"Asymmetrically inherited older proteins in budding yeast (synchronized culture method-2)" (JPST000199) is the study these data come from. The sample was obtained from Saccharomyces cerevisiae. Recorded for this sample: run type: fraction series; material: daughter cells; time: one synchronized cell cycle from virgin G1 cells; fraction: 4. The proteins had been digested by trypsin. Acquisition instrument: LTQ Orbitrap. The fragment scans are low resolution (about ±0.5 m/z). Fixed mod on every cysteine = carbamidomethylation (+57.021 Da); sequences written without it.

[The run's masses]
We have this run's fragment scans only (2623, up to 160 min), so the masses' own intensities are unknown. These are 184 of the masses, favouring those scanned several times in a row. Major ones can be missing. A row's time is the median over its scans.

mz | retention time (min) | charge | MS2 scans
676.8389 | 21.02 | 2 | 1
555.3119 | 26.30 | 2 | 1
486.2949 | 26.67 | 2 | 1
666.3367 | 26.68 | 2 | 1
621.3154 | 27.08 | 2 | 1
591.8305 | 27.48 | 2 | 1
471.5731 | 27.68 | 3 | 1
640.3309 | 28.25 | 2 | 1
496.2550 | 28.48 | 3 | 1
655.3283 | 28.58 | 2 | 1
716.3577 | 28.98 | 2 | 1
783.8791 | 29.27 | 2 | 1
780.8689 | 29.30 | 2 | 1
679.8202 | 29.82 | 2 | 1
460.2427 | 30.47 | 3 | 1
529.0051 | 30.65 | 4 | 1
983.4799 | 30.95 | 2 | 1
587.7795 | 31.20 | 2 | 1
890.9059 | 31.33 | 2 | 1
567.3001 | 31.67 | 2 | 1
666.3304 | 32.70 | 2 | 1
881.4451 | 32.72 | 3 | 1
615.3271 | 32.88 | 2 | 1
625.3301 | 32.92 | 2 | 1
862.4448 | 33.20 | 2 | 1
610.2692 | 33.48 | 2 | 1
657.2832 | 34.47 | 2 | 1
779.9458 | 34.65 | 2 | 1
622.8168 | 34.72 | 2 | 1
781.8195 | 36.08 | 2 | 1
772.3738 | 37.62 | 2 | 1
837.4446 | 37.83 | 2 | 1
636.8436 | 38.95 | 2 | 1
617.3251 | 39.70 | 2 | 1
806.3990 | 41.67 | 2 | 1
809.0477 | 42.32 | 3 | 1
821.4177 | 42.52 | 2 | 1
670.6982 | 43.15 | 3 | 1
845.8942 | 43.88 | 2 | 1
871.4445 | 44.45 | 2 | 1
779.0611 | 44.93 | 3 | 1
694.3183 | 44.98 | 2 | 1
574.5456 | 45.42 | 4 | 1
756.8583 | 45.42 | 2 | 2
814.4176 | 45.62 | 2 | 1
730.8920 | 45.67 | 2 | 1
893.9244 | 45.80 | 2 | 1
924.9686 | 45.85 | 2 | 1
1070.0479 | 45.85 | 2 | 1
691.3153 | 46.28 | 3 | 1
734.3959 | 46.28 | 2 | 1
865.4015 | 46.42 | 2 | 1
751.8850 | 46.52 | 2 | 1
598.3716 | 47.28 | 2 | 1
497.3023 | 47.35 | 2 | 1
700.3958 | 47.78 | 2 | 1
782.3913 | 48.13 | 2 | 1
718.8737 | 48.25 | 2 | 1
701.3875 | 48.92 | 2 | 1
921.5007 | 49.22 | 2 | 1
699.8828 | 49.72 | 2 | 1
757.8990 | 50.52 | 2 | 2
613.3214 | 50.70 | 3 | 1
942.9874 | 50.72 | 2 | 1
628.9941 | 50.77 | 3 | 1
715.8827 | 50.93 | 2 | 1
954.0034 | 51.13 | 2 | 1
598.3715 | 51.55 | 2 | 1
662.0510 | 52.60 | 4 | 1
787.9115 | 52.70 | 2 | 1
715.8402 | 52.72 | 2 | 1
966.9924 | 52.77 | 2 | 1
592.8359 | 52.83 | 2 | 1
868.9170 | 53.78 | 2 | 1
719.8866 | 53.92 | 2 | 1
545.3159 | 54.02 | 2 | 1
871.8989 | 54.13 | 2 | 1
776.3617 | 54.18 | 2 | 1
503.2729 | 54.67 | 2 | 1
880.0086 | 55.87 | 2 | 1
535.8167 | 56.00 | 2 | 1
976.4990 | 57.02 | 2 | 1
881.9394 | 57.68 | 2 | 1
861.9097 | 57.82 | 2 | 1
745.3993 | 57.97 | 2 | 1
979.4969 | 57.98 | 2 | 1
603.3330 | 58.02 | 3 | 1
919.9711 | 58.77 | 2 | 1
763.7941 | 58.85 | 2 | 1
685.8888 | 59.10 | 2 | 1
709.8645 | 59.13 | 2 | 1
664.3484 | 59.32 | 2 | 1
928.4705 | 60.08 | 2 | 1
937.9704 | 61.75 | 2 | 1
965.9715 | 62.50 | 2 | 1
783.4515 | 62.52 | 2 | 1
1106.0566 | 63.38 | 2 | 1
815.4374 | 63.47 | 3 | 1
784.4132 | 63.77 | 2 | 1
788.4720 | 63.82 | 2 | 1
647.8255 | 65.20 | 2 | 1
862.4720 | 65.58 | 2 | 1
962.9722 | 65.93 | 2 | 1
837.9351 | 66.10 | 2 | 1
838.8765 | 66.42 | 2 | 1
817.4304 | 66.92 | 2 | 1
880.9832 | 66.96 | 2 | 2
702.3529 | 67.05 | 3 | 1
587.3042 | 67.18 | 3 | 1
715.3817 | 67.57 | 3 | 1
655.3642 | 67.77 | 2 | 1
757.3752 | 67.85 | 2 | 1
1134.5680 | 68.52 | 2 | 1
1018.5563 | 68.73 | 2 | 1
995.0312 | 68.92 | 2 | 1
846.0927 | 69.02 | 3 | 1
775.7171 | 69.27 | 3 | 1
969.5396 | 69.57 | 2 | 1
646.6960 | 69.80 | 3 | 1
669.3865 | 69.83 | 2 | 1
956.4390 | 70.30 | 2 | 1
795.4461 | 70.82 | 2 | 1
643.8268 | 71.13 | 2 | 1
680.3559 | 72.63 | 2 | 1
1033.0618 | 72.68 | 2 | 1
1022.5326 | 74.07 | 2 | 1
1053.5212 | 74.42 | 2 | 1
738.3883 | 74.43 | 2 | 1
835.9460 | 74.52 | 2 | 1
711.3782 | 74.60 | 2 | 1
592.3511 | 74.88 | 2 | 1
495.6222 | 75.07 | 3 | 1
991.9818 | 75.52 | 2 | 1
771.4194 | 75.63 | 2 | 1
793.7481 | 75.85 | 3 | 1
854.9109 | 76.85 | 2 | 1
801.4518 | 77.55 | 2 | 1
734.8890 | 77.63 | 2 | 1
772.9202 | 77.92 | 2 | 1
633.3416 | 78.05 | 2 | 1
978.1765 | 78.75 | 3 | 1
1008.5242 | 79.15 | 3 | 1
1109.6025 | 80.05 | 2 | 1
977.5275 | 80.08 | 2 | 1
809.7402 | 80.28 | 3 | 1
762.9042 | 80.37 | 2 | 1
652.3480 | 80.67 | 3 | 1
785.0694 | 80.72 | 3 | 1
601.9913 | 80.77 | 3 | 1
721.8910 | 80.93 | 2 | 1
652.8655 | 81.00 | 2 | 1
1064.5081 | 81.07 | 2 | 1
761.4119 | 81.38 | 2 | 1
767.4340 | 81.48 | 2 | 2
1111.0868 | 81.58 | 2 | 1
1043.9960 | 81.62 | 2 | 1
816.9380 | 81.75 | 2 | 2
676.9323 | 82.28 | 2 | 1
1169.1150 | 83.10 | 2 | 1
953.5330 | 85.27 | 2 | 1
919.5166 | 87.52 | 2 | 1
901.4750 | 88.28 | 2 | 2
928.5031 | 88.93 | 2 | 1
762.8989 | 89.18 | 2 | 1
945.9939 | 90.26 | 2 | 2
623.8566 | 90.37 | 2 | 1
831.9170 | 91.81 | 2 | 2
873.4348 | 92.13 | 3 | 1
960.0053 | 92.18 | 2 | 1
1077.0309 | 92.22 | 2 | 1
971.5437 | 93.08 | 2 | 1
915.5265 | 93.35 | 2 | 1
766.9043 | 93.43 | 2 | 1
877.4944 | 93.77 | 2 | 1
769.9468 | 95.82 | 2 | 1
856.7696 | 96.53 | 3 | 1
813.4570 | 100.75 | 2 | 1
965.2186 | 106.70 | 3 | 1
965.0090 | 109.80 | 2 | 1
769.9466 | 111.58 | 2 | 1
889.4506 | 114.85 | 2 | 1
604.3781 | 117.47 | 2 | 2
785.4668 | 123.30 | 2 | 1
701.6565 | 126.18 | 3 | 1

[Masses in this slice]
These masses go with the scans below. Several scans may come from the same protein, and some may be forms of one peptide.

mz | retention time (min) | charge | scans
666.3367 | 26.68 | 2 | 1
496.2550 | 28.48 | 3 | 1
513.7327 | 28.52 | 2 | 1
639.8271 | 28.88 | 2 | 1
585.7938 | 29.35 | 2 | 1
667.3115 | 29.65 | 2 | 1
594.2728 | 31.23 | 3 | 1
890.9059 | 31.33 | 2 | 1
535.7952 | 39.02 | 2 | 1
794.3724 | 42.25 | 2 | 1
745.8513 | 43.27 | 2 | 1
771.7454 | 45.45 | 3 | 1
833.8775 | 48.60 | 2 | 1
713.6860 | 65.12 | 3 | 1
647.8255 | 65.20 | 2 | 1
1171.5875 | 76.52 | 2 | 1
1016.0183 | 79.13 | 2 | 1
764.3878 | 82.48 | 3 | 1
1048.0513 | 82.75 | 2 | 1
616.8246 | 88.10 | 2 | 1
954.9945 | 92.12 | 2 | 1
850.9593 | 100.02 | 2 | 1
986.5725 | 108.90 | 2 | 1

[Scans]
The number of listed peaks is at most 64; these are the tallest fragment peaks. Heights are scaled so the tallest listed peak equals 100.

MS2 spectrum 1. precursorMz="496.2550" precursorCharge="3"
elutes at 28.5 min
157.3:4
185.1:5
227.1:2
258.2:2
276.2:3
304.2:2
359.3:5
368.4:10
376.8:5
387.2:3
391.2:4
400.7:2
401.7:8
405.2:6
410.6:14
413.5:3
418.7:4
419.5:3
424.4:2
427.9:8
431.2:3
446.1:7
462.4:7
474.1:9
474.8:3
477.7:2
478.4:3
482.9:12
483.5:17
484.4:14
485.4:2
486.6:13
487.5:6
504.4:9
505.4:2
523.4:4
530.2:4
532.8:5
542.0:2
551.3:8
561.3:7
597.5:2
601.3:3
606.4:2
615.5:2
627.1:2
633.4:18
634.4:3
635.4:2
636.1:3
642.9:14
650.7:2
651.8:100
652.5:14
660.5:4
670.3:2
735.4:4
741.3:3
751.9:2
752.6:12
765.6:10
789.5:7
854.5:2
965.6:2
Matched peaks: no assignments
Peptide: none found

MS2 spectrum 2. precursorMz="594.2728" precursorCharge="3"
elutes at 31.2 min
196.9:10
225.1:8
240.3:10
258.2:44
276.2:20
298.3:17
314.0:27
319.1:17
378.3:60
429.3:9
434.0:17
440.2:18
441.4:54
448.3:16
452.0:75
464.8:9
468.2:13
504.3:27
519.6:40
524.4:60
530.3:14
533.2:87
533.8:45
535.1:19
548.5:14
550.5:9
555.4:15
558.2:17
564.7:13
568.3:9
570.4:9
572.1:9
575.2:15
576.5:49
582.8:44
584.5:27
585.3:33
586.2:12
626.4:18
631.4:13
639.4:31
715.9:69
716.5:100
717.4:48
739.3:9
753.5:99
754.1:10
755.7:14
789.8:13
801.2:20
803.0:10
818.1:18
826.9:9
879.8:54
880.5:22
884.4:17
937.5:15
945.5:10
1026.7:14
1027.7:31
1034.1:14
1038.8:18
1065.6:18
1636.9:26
Matched peaks: y2+ +EK = 276.2 | y4+ +ID = 504.3 | y6+ +PD = 716.5 | y8+ +FY = 1026.7 | y14++ = 826.9 | b4+ = 468.2 | b5+ +S = 555.4 | b6+ +A = 626.4 | b6++ = 314.0 | b7++ +E = 378.3 | b8++ +F = 452.0 | b9+ +Y = 1065.6 | b9++ = 533.2 | b11++ +PD = 639.4 | b13++ +ID = 753.5 | b8-H2O+ = 884.4 | b9-H2O++ = 524.4 | y7++ or a4+ = 440.2 | b14++ or y14-H2O++ = 818.1 | y6+ iso1 = 717.4
Peptide: KDSHSAEFYPDIDEK
Reliability: 99%
Runners-up: nothing close
Source protein: CTP synthase 1 (URA7, P28274)

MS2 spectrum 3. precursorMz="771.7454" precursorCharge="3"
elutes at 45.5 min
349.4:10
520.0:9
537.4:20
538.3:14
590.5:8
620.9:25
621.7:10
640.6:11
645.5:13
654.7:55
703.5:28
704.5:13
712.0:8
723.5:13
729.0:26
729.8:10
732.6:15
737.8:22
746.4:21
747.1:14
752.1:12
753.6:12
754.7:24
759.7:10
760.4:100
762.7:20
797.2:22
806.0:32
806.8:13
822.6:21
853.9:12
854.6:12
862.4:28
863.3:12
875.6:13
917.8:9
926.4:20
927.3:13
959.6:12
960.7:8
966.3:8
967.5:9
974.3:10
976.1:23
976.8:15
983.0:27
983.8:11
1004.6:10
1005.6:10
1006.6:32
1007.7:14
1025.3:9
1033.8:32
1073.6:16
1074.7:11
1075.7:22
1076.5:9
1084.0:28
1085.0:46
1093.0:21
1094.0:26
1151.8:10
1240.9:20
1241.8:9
Matched peaks: y7+ = 822.6 | y8+ +H = 959.6 | y9+ +N = 1073.6 | y9++ = 537.4 | y14++ = 854.6 | y16++ +NE = 976.1 | y17++ +D = 1033.8 | b10++ = 620.9 | b12++ +NH = 746.4 | y8+ iso1 = 960.7 | y9+ iso1 = 1074.7
Peptide: K(+6)LDNER(+6)EDLDNHLIQISDK(+6)
Reliability: 35%
Runners-up: nothing close
Source protein: Protein GCN20 (GCN20, P43535), if the peptide is right

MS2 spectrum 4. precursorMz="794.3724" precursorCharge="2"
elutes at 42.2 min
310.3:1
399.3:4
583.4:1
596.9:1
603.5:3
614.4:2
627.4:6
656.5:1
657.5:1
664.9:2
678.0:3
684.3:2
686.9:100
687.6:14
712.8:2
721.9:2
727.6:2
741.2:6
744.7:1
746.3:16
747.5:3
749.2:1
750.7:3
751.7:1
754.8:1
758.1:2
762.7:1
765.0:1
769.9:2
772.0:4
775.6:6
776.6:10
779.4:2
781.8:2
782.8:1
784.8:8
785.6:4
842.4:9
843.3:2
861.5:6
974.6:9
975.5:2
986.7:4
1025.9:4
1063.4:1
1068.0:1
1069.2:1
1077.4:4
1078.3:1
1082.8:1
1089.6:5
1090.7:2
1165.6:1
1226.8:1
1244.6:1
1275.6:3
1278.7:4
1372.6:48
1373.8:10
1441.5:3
Matched peaks: y5+ = 746.3 | y6+ +D = 861.5 | y7+ +L = 974.6 | y8+ +D = 1089.6 | y10+ +GE = 1275.6 | y11+ +P = 1372.6 | y11++ = 686.9 | b6+ = 614.4 | b8+ +LD = 842.4 | b11+ +YCI = 1278.7 | b12+ +Y = 1441.5 | y11-H2O++ = 678.0 | y5+ iso1 = 747.5 | y7+ iso1 = 975.5 | y8+ iso1 = 1090.7 | y11+ iso1 = 1373.8
Peptide: SKPGEDLDYCIYK
Reliability: 99%
Runners-up: nothing close
Source protein: Oxysterol-binding protein homolog 6 (OSH6, Q02201)

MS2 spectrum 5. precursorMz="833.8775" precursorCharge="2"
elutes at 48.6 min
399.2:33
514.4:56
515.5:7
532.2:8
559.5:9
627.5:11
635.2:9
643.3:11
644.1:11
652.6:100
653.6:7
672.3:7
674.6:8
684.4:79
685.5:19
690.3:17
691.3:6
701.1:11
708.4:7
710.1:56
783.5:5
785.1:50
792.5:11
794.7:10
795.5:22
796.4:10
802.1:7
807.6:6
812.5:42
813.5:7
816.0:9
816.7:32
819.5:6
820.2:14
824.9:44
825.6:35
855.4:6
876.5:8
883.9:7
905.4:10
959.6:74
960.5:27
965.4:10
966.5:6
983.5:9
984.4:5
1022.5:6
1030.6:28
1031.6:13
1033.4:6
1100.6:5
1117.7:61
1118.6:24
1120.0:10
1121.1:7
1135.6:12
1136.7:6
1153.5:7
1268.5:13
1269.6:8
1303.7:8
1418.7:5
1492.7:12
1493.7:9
Matched peaks: y3+ +SHR = 399.2 | y4+ +D = 514.4 | y5+ +I = 627.5 | y6+ +G = 684.4 | y7+ +Q = 812.5 | y8+ +F = 959.6 | y9+ +A = 1030.6 | y10+ +S = 1117.7 | y10++ = 559.5 | y12+ +GE = 1303.7 | y12++ = 652.6 | y13+ +D = 1418.7 | y13++ = 710.1 | y14++ +F = 783.5 | b7+ = 708.4 | b8+ +F = 855.4 | b9+ +Q = 983.5 | b11+ +GI = 1153.5 | b12+ +D = 1268.5 | b14+ +SH = 1492.7 | y7-NH3+ = 795.5 | y10-NH3+ = 1100.6 | y13-H2O++ = 701.1 | b5-H2O+ = 532.2 | b7-H2O+ = 690.3 | b9-H2O+ = 965.4 | b10-H2O+ = 1022.5 | b11-H2O+ = 1135.6 | prec-H2O++ = 824.9 | y4+ iso1 = 515.5 | y6+ iso1 = 685.5 | b7-H2O+ iso1 = 691.3 | y7-NH3+ iso1 = 796.4 | y7+ iso1 = 813.5 | y8+ iso1 = 960.5 | b9+ iso1 = 984.4 | y9+ iso1 = 1031.6 | y10+ iso1 = 1118.6 | b11-H2O+ iso1 = 1136.7 | b12+ iso1 = 1269.6 | b14+ iso1 = 1493.7
Peptide: TFDGESAFQGIDSHR
Reliability: 99%
Runners-up: nothing close
Source protein: Protein SOF1 (SOF1, P33750)

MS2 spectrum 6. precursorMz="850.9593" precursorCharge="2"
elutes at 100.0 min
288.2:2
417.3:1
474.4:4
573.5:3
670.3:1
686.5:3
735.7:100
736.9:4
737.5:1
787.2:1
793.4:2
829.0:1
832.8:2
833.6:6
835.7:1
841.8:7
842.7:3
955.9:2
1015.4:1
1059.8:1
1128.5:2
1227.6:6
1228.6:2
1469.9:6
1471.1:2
Matched peaks: y2+ +IR = 288.2 | y3+ +E = 417.3 | y4+ +G = 474.4 | y5+ +V = 573.5 | y6+ +L = 686.5 | y7+ +F = 833.6 | y13+ = 1469.9 | y13++ = 735.7 | b11+ = 1227.6 | prec-H2O++ = 841.8 | b11+ iso1 = 1228.6 | y13+ iso1 = 1471.1
Peptide: ACPPSELLFLVGEIR
Reliability: 99%
Runners-up: nothing close
Source protein: Uroporphyrinogen-III synthase (HEM4, P06174)

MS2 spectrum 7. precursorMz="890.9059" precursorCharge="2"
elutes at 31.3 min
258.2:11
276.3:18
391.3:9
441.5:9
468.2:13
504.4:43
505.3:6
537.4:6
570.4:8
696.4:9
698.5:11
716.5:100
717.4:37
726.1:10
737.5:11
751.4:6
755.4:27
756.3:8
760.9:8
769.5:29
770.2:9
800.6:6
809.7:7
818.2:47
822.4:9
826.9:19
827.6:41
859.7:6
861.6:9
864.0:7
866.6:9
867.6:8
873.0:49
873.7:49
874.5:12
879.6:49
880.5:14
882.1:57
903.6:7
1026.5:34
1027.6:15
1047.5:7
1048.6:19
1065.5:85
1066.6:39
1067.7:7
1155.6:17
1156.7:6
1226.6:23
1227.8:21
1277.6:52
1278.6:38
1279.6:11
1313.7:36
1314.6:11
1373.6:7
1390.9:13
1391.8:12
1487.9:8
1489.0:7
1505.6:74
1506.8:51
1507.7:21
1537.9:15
The same neutral mass as scan 2, at another charge and at about the same time. Shared peaks include scan 2's b4+, b9+, y2+, y4+, y6+, y8+ and y14++.
Matched peaks: y2+ +EK = 276.3 | y3+ +D = 391.3 | y4+ +I = 504.4 | y6+ +PD = 716.5 | y7+ +Y = 879.6 | y8+ +F = 1026.5 | y9+ +E = 1155.6 | y10+ +A = 1226.6 | y11+ +S = 1313.7 | y12++ +H = 726.1 | y13+ +S = 1537.9 | y13++ = 769.5 | y14++ +D = 826.9 | b4+ = 468.2 | b7+ +SAE = 755.4 | b9+ +FY = 1065.5 | b11+ +PD = 1277.6 | b13+ +ID = 1505.6 | y2-H2O+ = 258.2 | y6-H2O+ = 698.5 | b5-H2O+ = 537.4 | b7-H2O+ = 737.5 | b9-H2O+ = 1047.5 | b9-NH3+ = 1048.6 | b12-NH3+ = 1373.6 | b14++ or y14-H2O++ = 818.2 | prec-H2O++ = 882.1 | y4+ iso1 = 505.3 | y6+ iso1 = 717.4 | b7+ iso1 = 756.3 | y7+ iso1 = 880.5 | y8+ iso1 = 1027.6 | b9+ iso1 = 1066.6 | y9+ iso1 = 1156.7 | y10+ iso1 = 1227.8 | b11+ iso1 = 1278.6 | y11+ iso1 = 1314.6 | b13+ iso1 = 1506.8
Peptide: KDSHSAEFYPDIDEK
Reliability: 99%
Runners-up: nothing close
Source protein: CTP synthase 1 (URA7, P28274)

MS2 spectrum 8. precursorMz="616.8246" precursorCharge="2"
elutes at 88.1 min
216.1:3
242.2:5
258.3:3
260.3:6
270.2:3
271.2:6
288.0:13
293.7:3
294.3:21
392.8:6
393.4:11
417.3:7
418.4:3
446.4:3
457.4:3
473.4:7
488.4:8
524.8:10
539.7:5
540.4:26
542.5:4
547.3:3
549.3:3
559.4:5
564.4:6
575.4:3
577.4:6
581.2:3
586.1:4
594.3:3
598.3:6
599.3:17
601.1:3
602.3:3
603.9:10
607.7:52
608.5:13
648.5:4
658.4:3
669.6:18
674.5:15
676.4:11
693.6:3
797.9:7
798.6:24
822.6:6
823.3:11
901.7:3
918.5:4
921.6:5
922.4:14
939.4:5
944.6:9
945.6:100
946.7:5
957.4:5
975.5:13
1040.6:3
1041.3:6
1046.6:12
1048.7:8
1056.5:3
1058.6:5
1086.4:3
Matched peaks: y2+ +LR(+6) = 294.3 | y3+ +V = 393.4 | y4+ +F = 540.4 | y5+ +E = 669.6 | y6+ +E = 798.6 | y7+ +F = 945.6 | y8+ +T = 1046.6 | b2+ +WT = 288.0 | b4+ +FE = 564.4 | b5+ +E = 693.6 | b7+ +FV = 939.4 | b2-H2O+ = 270.2 | b3-H2O+ = 417.3 | b7-H2O+ = 921.6 | a2+ = 260.3 | prec-H2O++ = 607.7 | y7+ iso1 = 946.7
Peptide: WTFEEFVLR(+6)
Reliability: 99%
Runners-up: nothing close
Source protein: Myosin-2 (MYO2, P19524)

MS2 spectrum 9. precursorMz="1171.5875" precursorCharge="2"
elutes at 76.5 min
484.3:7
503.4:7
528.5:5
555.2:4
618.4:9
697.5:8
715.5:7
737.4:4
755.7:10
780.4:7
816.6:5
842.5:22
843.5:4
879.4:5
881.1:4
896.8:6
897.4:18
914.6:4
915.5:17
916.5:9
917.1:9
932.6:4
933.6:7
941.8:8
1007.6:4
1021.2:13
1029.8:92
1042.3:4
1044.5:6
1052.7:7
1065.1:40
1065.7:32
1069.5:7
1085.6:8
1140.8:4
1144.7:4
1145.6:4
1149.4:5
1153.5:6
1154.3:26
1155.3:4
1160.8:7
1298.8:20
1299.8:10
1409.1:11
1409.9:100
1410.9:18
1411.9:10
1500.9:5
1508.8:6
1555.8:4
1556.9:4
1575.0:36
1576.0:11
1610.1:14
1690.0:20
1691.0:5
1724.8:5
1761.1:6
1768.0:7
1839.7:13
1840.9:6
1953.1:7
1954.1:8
Matched peaks: y5+ = 503.4 | y6+ +D = 618.4 | y7+ +H = 755.7 | y8+ +S = 842.5 | y9+ +V = 941.8 | y12+ +TQQ = 1298.8 | y13+ +L = 1411.9 | y14+ +Y = 1575.0 | y15+ +D = 1690.0 | y16+ +A = 1761.1 | y16++ = 881.1 | y19++ +PEA = 1029.8 | y20++ +A = 1065.1 | b10+ = 1044.5 | b14+ = 1500.9 | b18+ = 1953.1 | y10-NH3+ = 1052.7 | y13-H2O++ = 697.5 | y14-H2O+ = 1556.9 | b9-NH3+ = 914.6 | y8+ iso1 = 843.5 | y12+ iso1 = 1299.8 | y14+ iso1 = 1576.0 | y15+ iso1 = 1691.0 | b18+ iso1 = 1954.1
Peptide: NVAPEAADYLTQQVSHDLVGSK
Reliability: 99%
Runners-up: nothing close
Source protein: Signal recognition particle receptor subunit alpha homolog (SRP101, P32916)

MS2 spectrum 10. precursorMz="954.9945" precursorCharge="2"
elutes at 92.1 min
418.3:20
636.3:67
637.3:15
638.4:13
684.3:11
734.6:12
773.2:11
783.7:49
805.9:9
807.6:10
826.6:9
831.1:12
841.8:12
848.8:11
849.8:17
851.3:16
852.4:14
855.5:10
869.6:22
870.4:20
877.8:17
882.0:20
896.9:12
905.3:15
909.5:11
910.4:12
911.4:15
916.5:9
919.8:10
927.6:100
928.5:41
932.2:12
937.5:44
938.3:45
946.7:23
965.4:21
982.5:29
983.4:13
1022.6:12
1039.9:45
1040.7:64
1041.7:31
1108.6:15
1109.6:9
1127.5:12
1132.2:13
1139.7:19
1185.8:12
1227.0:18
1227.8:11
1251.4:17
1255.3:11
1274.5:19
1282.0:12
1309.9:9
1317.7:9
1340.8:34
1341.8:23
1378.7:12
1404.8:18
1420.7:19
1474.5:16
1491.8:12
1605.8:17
Matched peaks: y3+ +NER = 418.3 | y5+ +FA = 636.3 | y6+ +F = 783.7 | y8+ +GS = 927.6 | y9+ +I = 1040.7 | y10+ +V = 1139.7 | y11+ +S = 1227.0 | y12+ +N = 1340.8 | b8+ = 869.6 | b9+ +I = 982.5 | b13+ = 1420.7 | b14+ +A = 1491.8 | b15+ +N = 1605.8 | y8-H2O+ = 909.5 | y8-NH3+ = 910.4 | b11-H2O+ = 1108.6 | b10-NH3+ or y9-H2O+ = 1022.6 | y5+ iso1 = 637.3 | y8+ iso1 = 928.5 | b9+ iso1 = 983.4 | y9+ iso1 = 1041.7 | b11-H2O+ iso1 = 1109.6 | y11+ iso1 = 1227.8 | y12+ iso1 = 1341.8
Peptide: VIEQVNSVIGSFFANER
Reliability: 99%
Runners-up: nothing close
Source protein: Ribosome assembly protein 1 (RIA1, P53893)

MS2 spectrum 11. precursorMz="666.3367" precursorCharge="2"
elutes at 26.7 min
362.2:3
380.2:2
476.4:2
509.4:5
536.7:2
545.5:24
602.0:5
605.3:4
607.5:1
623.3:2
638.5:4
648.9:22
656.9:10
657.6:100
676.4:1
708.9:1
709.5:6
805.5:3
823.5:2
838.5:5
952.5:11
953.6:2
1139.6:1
Matched peaks: y4+ = 509.4 | y5+ +E = 638.5 | y6+ +A = 709.5 | y7+ +E = 838.5 | y8+ +N = 952.5 | y9++ +H = 545.5 | y10++ +I = 602.0 | b3+ +EIH = 380.2 | b5+ +NE = 623.3 | b3-H2O+ = 362.2 | b5-H2O+ = 605.3 | b6-H2O+ = 676.4 | b7-H2O+ = 805.5 | prec-H2O++ = 657.6 | y8+ iso1 = 953.6
Peptide: EIHNEAESQLR(+6)
Reliability: 99%
Runners-up: nothing close
Source protein: Fatty acid synthase subunit alpha (FAS2, P19097)

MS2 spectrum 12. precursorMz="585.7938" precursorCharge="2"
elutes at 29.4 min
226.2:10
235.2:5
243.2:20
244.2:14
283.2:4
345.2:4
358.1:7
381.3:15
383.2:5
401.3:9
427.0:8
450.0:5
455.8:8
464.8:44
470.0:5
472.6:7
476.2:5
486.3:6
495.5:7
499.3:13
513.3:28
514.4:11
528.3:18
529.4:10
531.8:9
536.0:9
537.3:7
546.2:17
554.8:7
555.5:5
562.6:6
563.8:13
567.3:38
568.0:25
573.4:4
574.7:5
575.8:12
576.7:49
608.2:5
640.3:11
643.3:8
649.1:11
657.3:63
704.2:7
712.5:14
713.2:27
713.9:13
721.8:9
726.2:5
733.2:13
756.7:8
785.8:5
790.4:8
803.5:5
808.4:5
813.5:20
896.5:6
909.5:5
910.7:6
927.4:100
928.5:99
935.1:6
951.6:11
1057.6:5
Matched peaks: y3+ +HPK = 381.3 | y4+ +F = 528.3 | y5+ +E = 657.3 | y6+ +V = 756.7 | y7+ +G = 813.5 | y8+ +D = 928.5 | y8++ = 464.8 | y9+ +E = 1057.6 | b2+ +IE = 243.2 | b3+ +D = 358.1 | b6+ +GVE = 643.3 | b7+ +F = 790.4 | b8+ +H = 927.4 | y2-H2O+ = 226.2 | y5-NH3+ = 640.3 | b8-H2O+ = 909.5 | a5+ = 486.3 | prec-H2O++ = 576.7
Peptide: IEDGVEFHPK
Reliability: 99%
Runners-up: nothing close
Source protein: Oxysterol-binding protein homolog 6 (OSH6, Q02201)

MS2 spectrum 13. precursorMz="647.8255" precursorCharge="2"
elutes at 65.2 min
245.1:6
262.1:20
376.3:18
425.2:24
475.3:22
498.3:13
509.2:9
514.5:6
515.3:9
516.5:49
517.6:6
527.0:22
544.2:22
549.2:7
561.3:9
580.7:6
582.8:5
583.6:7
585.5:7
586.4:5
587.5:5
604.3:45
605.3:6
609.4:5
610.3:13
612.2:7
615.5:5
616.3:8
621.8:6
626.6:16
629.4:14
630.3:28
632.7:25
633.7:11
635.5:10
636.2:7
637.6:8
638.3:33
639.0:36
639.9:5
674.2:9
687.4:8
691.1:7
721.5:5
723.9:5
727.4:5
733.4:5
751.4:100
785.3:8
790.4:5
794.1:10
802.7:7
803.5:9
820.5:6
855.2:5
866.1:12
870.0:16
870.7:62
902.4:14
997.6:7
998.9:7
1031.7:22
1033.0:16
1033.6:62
Matched peaks: no assignments
Peptide: no reliable match

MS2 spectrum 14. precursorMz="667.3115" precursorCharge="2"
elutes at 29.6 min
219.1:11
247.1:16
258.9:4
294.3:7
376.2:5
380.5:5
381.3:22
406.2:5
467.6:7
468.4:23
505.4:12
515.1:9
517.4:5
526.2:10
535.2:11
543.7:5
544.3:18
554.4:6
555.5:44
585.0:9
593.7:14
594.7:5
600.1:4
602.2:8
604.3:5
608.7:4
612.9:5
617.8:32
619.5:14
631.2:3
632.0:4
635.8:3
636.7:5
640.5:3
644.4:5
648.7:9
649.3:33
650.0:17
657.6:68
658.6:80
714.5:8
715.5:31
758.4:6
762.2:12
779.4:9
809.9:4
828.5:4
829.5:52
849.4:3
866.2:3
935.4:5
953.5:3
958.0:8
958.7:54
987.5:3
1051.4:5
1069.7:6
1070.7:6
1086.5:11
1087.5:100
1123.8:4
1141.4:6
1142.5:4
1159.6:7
Matched peaks: y2+ +LR(+6) = 294.3 | y3+ +S = 381.3 | y4+ +S = 468.4 | y5+ +S = 555.5 | y6+ +C = 715.5 | y7+ +N = 829.5 | y8+ +E = 958.7 | y9+ +E = 1087.5 | y9++ = 544.3 | y10++ +F = 617.8 | b2+ +VF = 247.1 | b3+ +E = 376.2 | b4+ +E = 505.4 | b5+ +N = 619.5 | b6+ +C = 779.4 | b8+ +SS = 953.5 | b7-NH3+ = 849.4 | a2+ = 219.1 | prec-H2O++ = 658.6
Peptide: VFEENCSSSLR(+6)
Reliability: 99%
Runners-up: nothing close
Source protein: Calcium-transporting ATPase 2 (PMC1, P38929)

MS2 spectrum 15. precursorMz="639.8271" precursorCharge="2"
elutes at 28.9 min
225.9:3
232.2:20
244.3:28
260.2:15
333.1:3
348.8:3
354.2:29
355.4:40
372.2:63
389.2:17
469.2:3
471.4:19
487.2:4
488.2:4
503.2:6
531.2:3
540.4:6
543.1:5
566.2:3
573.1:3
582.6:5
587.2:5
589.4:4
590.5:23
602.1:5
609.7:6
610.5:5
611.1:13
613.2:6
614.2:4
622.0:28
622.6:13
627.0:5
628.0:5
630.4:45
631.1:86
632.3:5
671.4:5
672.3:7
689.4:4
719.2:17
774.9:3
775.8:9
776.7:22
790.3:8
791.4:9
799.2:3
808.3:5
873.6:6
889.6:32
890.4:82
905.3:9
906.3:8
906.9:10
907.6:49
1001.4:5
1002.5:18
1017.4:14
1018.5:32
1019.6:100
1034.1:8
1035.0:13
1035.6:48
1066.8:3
Matched peaks: y5+ = 590.5 | y8+ +NGE = 890.4 | y9+ +E = 1019.6 | b2+ +CV = 260.2 | b3+ +E = 389.2 | b4+ +N = 503.2 | b6+ +GE = 689.4 | y8-NH3+ = 873.6 | y9-NH3+ = 1002.5 | b6-NH3+ = 672.3 | a2+ = 232.2 | prec-H2O++ = 631.1
Peptide: CVENGELVQPK(+6)
Reliability: 99%
Runners-up: nothing close
Source protein: Histone H1 (HHO1, P53551)

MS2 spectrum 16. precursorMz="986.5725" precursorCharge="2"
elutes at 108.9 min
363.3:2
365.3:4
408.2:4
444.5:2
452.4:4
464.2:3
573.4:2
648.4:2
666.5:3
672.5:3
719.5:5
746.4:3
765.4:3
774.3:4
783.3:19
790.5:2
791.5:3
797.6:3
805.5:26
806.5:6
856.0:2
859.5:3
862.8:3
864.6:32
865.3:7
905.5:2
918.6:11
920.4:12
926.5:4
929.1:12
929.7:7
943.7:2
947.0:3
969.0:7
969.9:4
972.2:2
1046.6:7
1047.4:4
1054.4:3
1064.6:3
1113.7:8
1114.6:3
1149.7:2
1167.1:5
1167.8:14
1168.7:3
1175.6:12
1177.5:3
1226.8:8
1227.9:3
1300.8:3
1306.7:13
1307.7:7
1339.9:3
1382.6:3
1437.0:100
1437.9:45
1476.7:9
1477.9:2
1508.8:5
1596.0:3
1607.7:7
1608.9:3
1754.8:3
Matched peaks: y4+ = 444.5 | y5+ +E = 573.4 | y6+ +V = 672.5 | y10+ = 1113.7 | y11+ +L = 1226.8 | y12+ +I = 1339.9 | y13+ +P = 1437.0 | y14++ +K = 783.3 | y15++ +Y = 864.6 | y16++ +E = 929.1 | b3+ +DEY = 408.2 | b6+ +KPI = 746.4 | b7+ +L = 859.5 | b11+ = 1300.8 | y16-H2O++ = 920.4 | a9+ = 1046.6 | y10+ iso1 = 1114.6 | y11+ iso1 = 1227.9 | y13+ iso1 = 1437.9
Peptide: DEYKPILQSLIVEALLK
Reliability: 99%
Runners-up: nothing close
Source protein: V-type proton ATPase subunit E (VMA4, P22203)

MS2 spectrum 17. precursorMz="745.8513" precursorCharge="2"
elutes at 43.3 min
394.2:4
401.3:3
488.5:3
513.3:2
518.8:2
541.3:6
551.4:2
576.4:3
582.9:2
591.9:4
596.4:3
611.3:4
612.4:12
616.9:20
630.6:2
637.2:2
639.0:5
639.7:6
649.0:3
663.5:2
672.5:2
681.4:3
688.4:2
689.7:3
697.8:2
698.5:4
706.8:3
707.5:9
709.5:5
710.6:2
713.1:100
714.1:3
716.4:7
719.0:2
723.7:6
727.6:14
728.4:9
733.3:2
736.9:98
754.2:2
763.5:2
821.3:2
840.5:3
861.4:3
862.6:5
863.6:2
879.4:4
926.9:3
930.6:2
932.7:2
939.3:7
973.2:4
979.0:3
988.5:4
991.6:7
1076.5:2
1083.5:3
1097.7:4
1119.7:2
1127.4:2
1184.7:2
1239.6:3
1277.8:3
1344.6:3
Matched peaks: y3+ +SCK = 394.2 | y4+ +F = 541.3 | y8+ = 991.6 | y10++ +LQ = 616.9 | y11++ +E = 681.4 | b7+ = 879.4 | b9+ +AF = 1097.7 | b10+ +S = 1184.7 | b5-H2O+ = 611.3 | b7-H2O+ = 861.4 | y5+ or b5-NH3+ = 612.4 | prec-H2O++ = 736.9
Peptide: EELQEIHAFSCK
Reliability: 99%
Runners-up: nothing close
Source protein: BolA-like protein 2 (BOL2, P53082)

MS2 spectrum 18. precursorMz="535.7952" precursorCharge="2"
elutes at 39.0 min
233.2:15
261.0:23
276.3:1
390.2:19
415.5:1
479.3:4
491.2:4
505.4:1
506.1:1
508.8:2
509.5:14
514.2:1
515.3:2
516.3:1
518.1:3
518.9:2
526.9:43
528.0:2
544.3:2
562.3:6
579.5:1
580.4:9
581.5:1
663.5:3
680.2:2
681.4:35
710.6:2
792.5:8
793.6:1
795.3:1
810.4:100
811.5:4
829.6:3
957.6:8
Matched peaks: y4+ = 509.5 | y5+ +A = 580.4 | y6+ +T = 681.4 | y7+ +E = 810.4 | y8+ +F = 957.6 | y8++ = 479.3 | b2+ +IF = 261.0 | b3+ +E = 390.2 | y6-H2O+ = 663.5 | y7-H2O+ = 792.5 | b5-H2O+ = 544.3 | a2+ = 233.2 | prec-H2O++ = 526.9 | y5+ iso1 = 581.5 | y7-H2O+ iso1 = 793.6 | y7+ iso1 = 811.5
Peptide: IFETALNEK(+6)
Reliability: 99%
Runners-up: nothing close
Source protein: DNA-directed RNA polymerase I subunit RPA190 (RPA190, P10964)

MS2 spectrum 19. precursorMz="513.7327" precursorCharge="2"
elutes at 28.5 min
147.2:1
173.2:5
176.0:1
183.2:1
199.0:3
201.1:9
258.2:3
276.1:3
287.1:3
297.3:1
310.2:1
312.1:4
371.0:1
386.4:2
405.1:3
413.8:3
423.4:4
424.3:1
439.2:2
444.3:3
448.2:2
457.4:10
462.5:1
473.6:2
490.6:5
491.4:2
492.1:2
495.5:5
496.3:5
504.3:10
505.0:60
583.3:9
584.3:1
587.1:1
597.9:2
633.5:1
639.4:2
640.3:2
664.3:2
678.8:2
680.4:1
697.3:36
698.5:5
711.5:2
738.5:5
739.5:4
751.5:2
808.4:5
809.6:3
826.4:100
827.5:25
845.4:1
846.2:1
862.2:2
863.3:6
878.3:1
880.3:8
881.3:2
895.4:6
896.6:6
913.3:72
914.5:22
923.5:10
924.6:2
Matched peaks: y2+ +EK = 276.1 | y3+ +F = 423.4 | y4+ +C = 583.3 | y5+ +N = 697.3 | y6+ +E = 826.4 | y6++ = 413.8 | y7+ +S = 913.3 | y7++ = 457.4 | b2+ +IS = 201.1 | b4+ +EN = 444.3 | b7+ +CFE = 880.3 | y2-H2O+ = 258.2 | y6-H2O+ = 808.4 | y7-H2O+ = 895.4 | b3-H2O+ = 312.1 | b7-NH3+ = 863.3 | a2+ = 173.2 | prec-H2O++ = 505.0 | y3+ iso1 = 424.3 | y4+ iso1 = 584.3 | y5+ iso1 = 698.5 | y6-H2O+ iso1 = 809.6 | y6+ iso1 = 827.5 | b7+ iso1 = 881.3 | y7+ iso1 = 914.5
Peptide: ISENCFEK
Reliability: 99%
Runners-up: nothing close
Source protein: Mitochondrial import inner membrane translocase subunit TIM13 (TIM13, P53299)

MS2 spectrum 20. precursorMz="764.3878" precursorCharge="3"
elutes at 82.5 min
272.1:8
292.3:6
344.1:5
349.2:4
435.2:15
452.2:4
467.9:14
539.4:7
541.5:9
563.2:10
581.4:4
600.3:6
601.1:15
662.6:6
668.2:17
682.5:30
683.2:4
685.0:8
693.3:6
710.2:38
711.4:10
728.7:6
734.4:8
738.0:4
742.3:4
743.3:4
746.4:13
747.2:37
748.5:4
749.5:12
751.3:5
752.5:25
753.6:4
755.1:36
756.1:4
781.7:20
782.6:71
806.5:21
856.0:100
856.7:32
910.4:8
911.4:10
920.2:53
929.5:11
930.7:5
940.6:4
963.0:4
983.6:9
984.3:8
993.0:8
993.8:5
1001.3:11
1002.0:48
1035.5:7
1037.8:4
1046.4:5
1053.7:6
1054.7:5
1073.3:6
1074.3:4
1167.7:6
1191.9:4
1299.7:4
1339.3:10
Matched peaks: y7+ = 806.5 | y8+ +K(+6) = 940.6 | y10++ +LF = 601.1 | y11++ +Y = 682.5 | y12++ +E = 747.2 | y13++ +A = 782.6 | y15++ +QF = 920.2 | y16++ +Y = 1002.0 | y16+++ = 668.2 | b2-H2O+ = 272.1 | b3-H2O+ = 435.2 | b5-H2O+ = 710.2 | b7-H2O+ = 910.4 | b11-H2O++ = 734.4 | b4-H2O+ or y5-H2O+ = 563.2 | y14++ or b13++ = 856.0 | b5-H2O+ iso1 = 711.4
Peptide: ECYQFAEYLFK(+6)PQLISDK(+6)
Reliability: 99%
Runners-up: nothing close
Source protein: Actin-related protein 7 (ARP7, Q12406)

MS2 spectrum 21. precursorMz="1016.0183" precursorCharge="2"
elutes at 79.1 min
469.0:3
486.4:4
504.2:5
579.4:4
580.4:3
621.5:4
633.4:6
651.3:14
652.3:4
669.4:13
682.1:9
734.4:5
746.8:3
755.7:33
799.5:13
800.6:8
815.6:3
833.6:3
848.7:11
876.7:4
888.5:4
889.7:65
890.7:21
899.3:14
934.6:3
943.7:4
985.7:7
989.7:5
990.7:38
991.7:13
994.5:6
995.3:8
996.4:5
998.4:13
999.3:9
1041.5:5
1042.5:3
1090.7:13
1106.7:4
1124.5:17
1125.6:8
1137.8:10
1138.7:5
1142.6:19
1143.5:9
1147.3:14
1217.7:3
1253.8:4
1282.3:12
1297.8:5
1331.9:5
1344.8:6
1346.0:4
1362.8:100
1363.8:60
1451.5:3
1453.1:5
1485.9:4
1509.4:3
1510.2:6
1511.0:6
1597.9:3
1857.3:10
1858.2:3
Matched peaks: y7+ = 889.7 | y8+ +T = 990.7 | y9+ +F = 1137.8 | y10++ +Q = 633.4 | y11+ +P = 1362.8 | y11++ = 682.1 | y12++ +F = 755.7 | y14++ +GE = 848.7 | y15++ +T = 899.3 | b6+ = 669.4 | b9+ +PQF = 1041.5 | b10+ +T = 1142.6 | y11-H2O+ = 1344.8 | b6-H2O+ = 651.3 | b10-H2O+ = 1124.5 | y7+ iso1 = 890.7 | y8+ iso1 = 991.7 | b9+ iso1 = 1042.5 | y9+ iso1 = 1138.7 | b10+ iso1 = 1143.5 | y11-H2O+ iso1 = 1346.0 | y11+ iso1 = 1363.8
Peptide: SFTGEFPQFTPQEQLIR(+6)
Reliability: 99%
Runners-up: nothing close
Source protein: Cyclin-dependent kinase inhibitor FAR1 (FAR1, P21268)

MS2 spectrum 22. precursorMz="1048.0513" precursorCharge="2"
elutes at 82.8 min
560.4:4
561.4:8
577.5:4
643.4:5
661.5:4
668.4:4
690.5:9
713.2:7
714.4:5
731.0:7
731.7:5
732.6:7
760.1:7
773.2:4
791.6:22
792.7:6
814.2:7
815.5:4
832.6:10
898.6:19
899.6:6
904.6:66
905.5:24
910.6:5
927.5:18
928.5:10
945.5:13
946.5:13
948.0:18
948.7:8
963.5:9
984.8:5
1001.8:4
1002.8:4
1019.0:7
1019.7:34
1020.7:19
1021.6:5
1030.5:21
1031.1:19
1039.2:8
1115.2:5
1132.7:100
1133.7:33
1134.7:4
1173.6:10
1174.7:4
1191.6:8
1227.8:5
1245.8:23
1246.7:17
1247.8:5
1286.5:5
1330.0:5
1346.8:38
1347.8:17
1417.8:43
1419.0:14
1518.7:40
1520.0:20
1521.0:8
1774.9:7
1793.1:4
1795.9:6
Matched peaks: y4+ = 561.4 | y5+ +E = 690.5 | y6+ +T = 791.6 | y7+ +L = 904.6 | y8+ +D = 1019.7 | y9+ +L = 1132.7 | y10+ +I = 1245.8 | y11+ +T = 1346.8 | y12+ +A = 1417.8 | y13+ +T = 1518.7 | y13++ = 760.1 | y15+ +NY = 1795.9 | y15++ = 898.6 | y16++ +V = 948.0 | b9+ = 963.5 | b11+ +LD = 1191.6 | y10-H2O+ = 1227.8 | b5-NH3+ = 560.4 | b6-NH3+ = 661.5 | b9-H2O+ = 945.5 | b9-NH3+ = 946.5 | b11-H2O+ = 1173.6 | b16-H2O+ = 1774.9 | y14-H2O++ or b8-H2O+ = 832.6 | prec-H2O++ = 1039.2 | y6+ iso1 = 792.7 | y7+ iso1 = 905.5 | y8+ iso1 = 1020.7 | y9+ iso1 = 1133.7 | y10+ iso1 = 1246.7 | y11+ iso1 = 1347.8 | y12+ iso1 = 1419.0
Peptide: SLVNYTATILDLTEEEKR
Reliability: 99%
Runners-up: nothing close
Source protein: Uncharacterized protein YMR196W (YMR196W, Q04336)

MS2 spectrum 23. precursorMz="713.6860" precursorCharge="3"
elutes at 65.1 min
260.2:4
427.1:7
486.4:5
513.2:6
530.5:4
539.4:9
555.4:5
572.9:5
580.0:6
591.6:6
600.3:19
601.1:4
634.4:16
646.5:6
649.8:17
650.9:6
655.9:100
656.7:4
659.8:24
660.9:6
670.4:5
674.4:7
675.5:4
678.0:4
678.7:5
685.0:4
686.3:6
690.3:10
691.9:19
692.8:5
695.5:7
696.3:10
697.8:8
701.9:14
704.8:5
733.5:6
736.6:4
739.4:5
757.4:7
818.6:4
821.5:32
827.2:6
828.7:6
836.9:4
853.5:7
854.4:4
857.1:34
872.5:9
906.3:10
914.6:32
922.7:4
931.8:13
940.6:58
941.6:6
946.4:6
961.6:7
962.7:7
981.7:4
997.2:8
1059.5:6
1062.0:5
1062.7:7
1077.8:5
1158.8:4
Matched peaks: y5+ = 555.4 | y7+ +AI = 739.4 | y9+ +LE = 981.7 | b8+ = 946.4 | b9+ +I = 1059.5 | b9++ = 530.5 | b13++ = 736.6 | b17++ = 961.6 | b18++ +A = 997.2 | y18-H2O+++ = 655.9 | b12-H2O++ = 691.9
Peptide: RADEENCAIVLEAIAEHAK
Reliability: 95%
Runners-up: nothing close
Source protein: Uncharacterized protein YDR391C (YDR391C, Q04170)

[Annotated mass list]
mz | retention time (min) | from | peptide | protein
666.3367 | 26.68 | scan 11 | EIHNEAESQLR(+6) | FAS2
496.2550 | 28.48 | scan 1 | unknown | -
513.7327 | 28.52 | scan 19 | ISENCFEK | TIM13
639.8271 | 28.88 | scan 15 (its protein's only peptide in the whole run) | CVENGELVQPK(+6) | HHO1 (rests on one peptide)
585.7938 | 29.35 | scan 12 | IEDGVEFHPK | OSH6
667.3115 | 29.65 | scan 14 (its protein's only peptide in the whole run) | VFEENCSSSLR(+6) | PMC1 (rests on one peptide)
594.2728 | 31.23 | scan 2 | KDSHSAEFYPDIDEK | URA7
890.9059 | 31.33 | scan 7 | KDSHSAEFYPDIDEK | URA7
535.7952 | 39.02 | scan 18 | IFETALNEK(+6) | RPA190
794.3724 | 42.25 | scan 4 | SKPGEDLDYCIYK | OSH6
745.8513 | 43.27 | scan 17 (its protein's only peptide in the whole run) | EELQEIHAFSCK | BOL2 (rests on one peptide)
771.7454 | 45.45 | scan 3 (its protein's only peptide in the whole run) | K(+6)LDNER(+6)EDLDNHLIQISDK(+6) (only a guess) | GCN20, if the peptide is right (rests on one peptide)
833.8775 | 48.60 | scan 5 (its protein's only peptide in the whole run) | TFDGESAFQGIDSHR | SOF1 (rests on one peptide)
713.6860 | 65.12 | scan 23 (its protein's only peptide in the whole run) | RADEENCAIVLEAIAEHAK | YDR391C (rests on one peptide)
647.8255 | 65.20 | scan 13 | unknown | -
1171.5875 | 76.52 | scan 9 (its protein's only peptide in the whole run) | NVAPEAADYLTQQVSHDLVGSK | SRP101 (rests on one peptide)
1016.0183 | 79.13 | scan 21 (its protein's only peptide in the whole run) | SFTGEFPQFTPQEQLIR(+6) | FAR1 (rests on one peptide)
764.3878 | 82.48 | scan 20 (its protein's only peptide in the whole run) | ECYQFAEYLFK(+6)PQLISDK(+6) | ARP7 (rests on one peptide)
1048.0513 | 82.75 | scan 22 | SLVNYTATILDLTEEEKR | YMR196W
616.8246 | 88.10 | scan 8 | WTFEEFVLR(+6) | MYO2
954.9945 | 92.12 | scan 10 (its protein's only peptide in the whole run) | VIEQVNSVIGSFFANER | RIA1 (rests on one peptide)
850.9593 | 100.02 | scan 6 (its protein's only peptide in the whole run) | ACPPSELLFLVGEIR | HEM4 (rests on one peptide)
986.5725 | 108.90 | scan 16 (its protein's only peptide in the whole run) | DEYKPILQSLIVEALLK | VMA4 (rests on one peptide)

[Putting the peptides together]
- Scans 4 and 12: 2 peptides of Oxysterol-binding protein homolog 6 (OSH6, Q02201). These scans cover residues 366-375 and 380-392 of its 448 residues.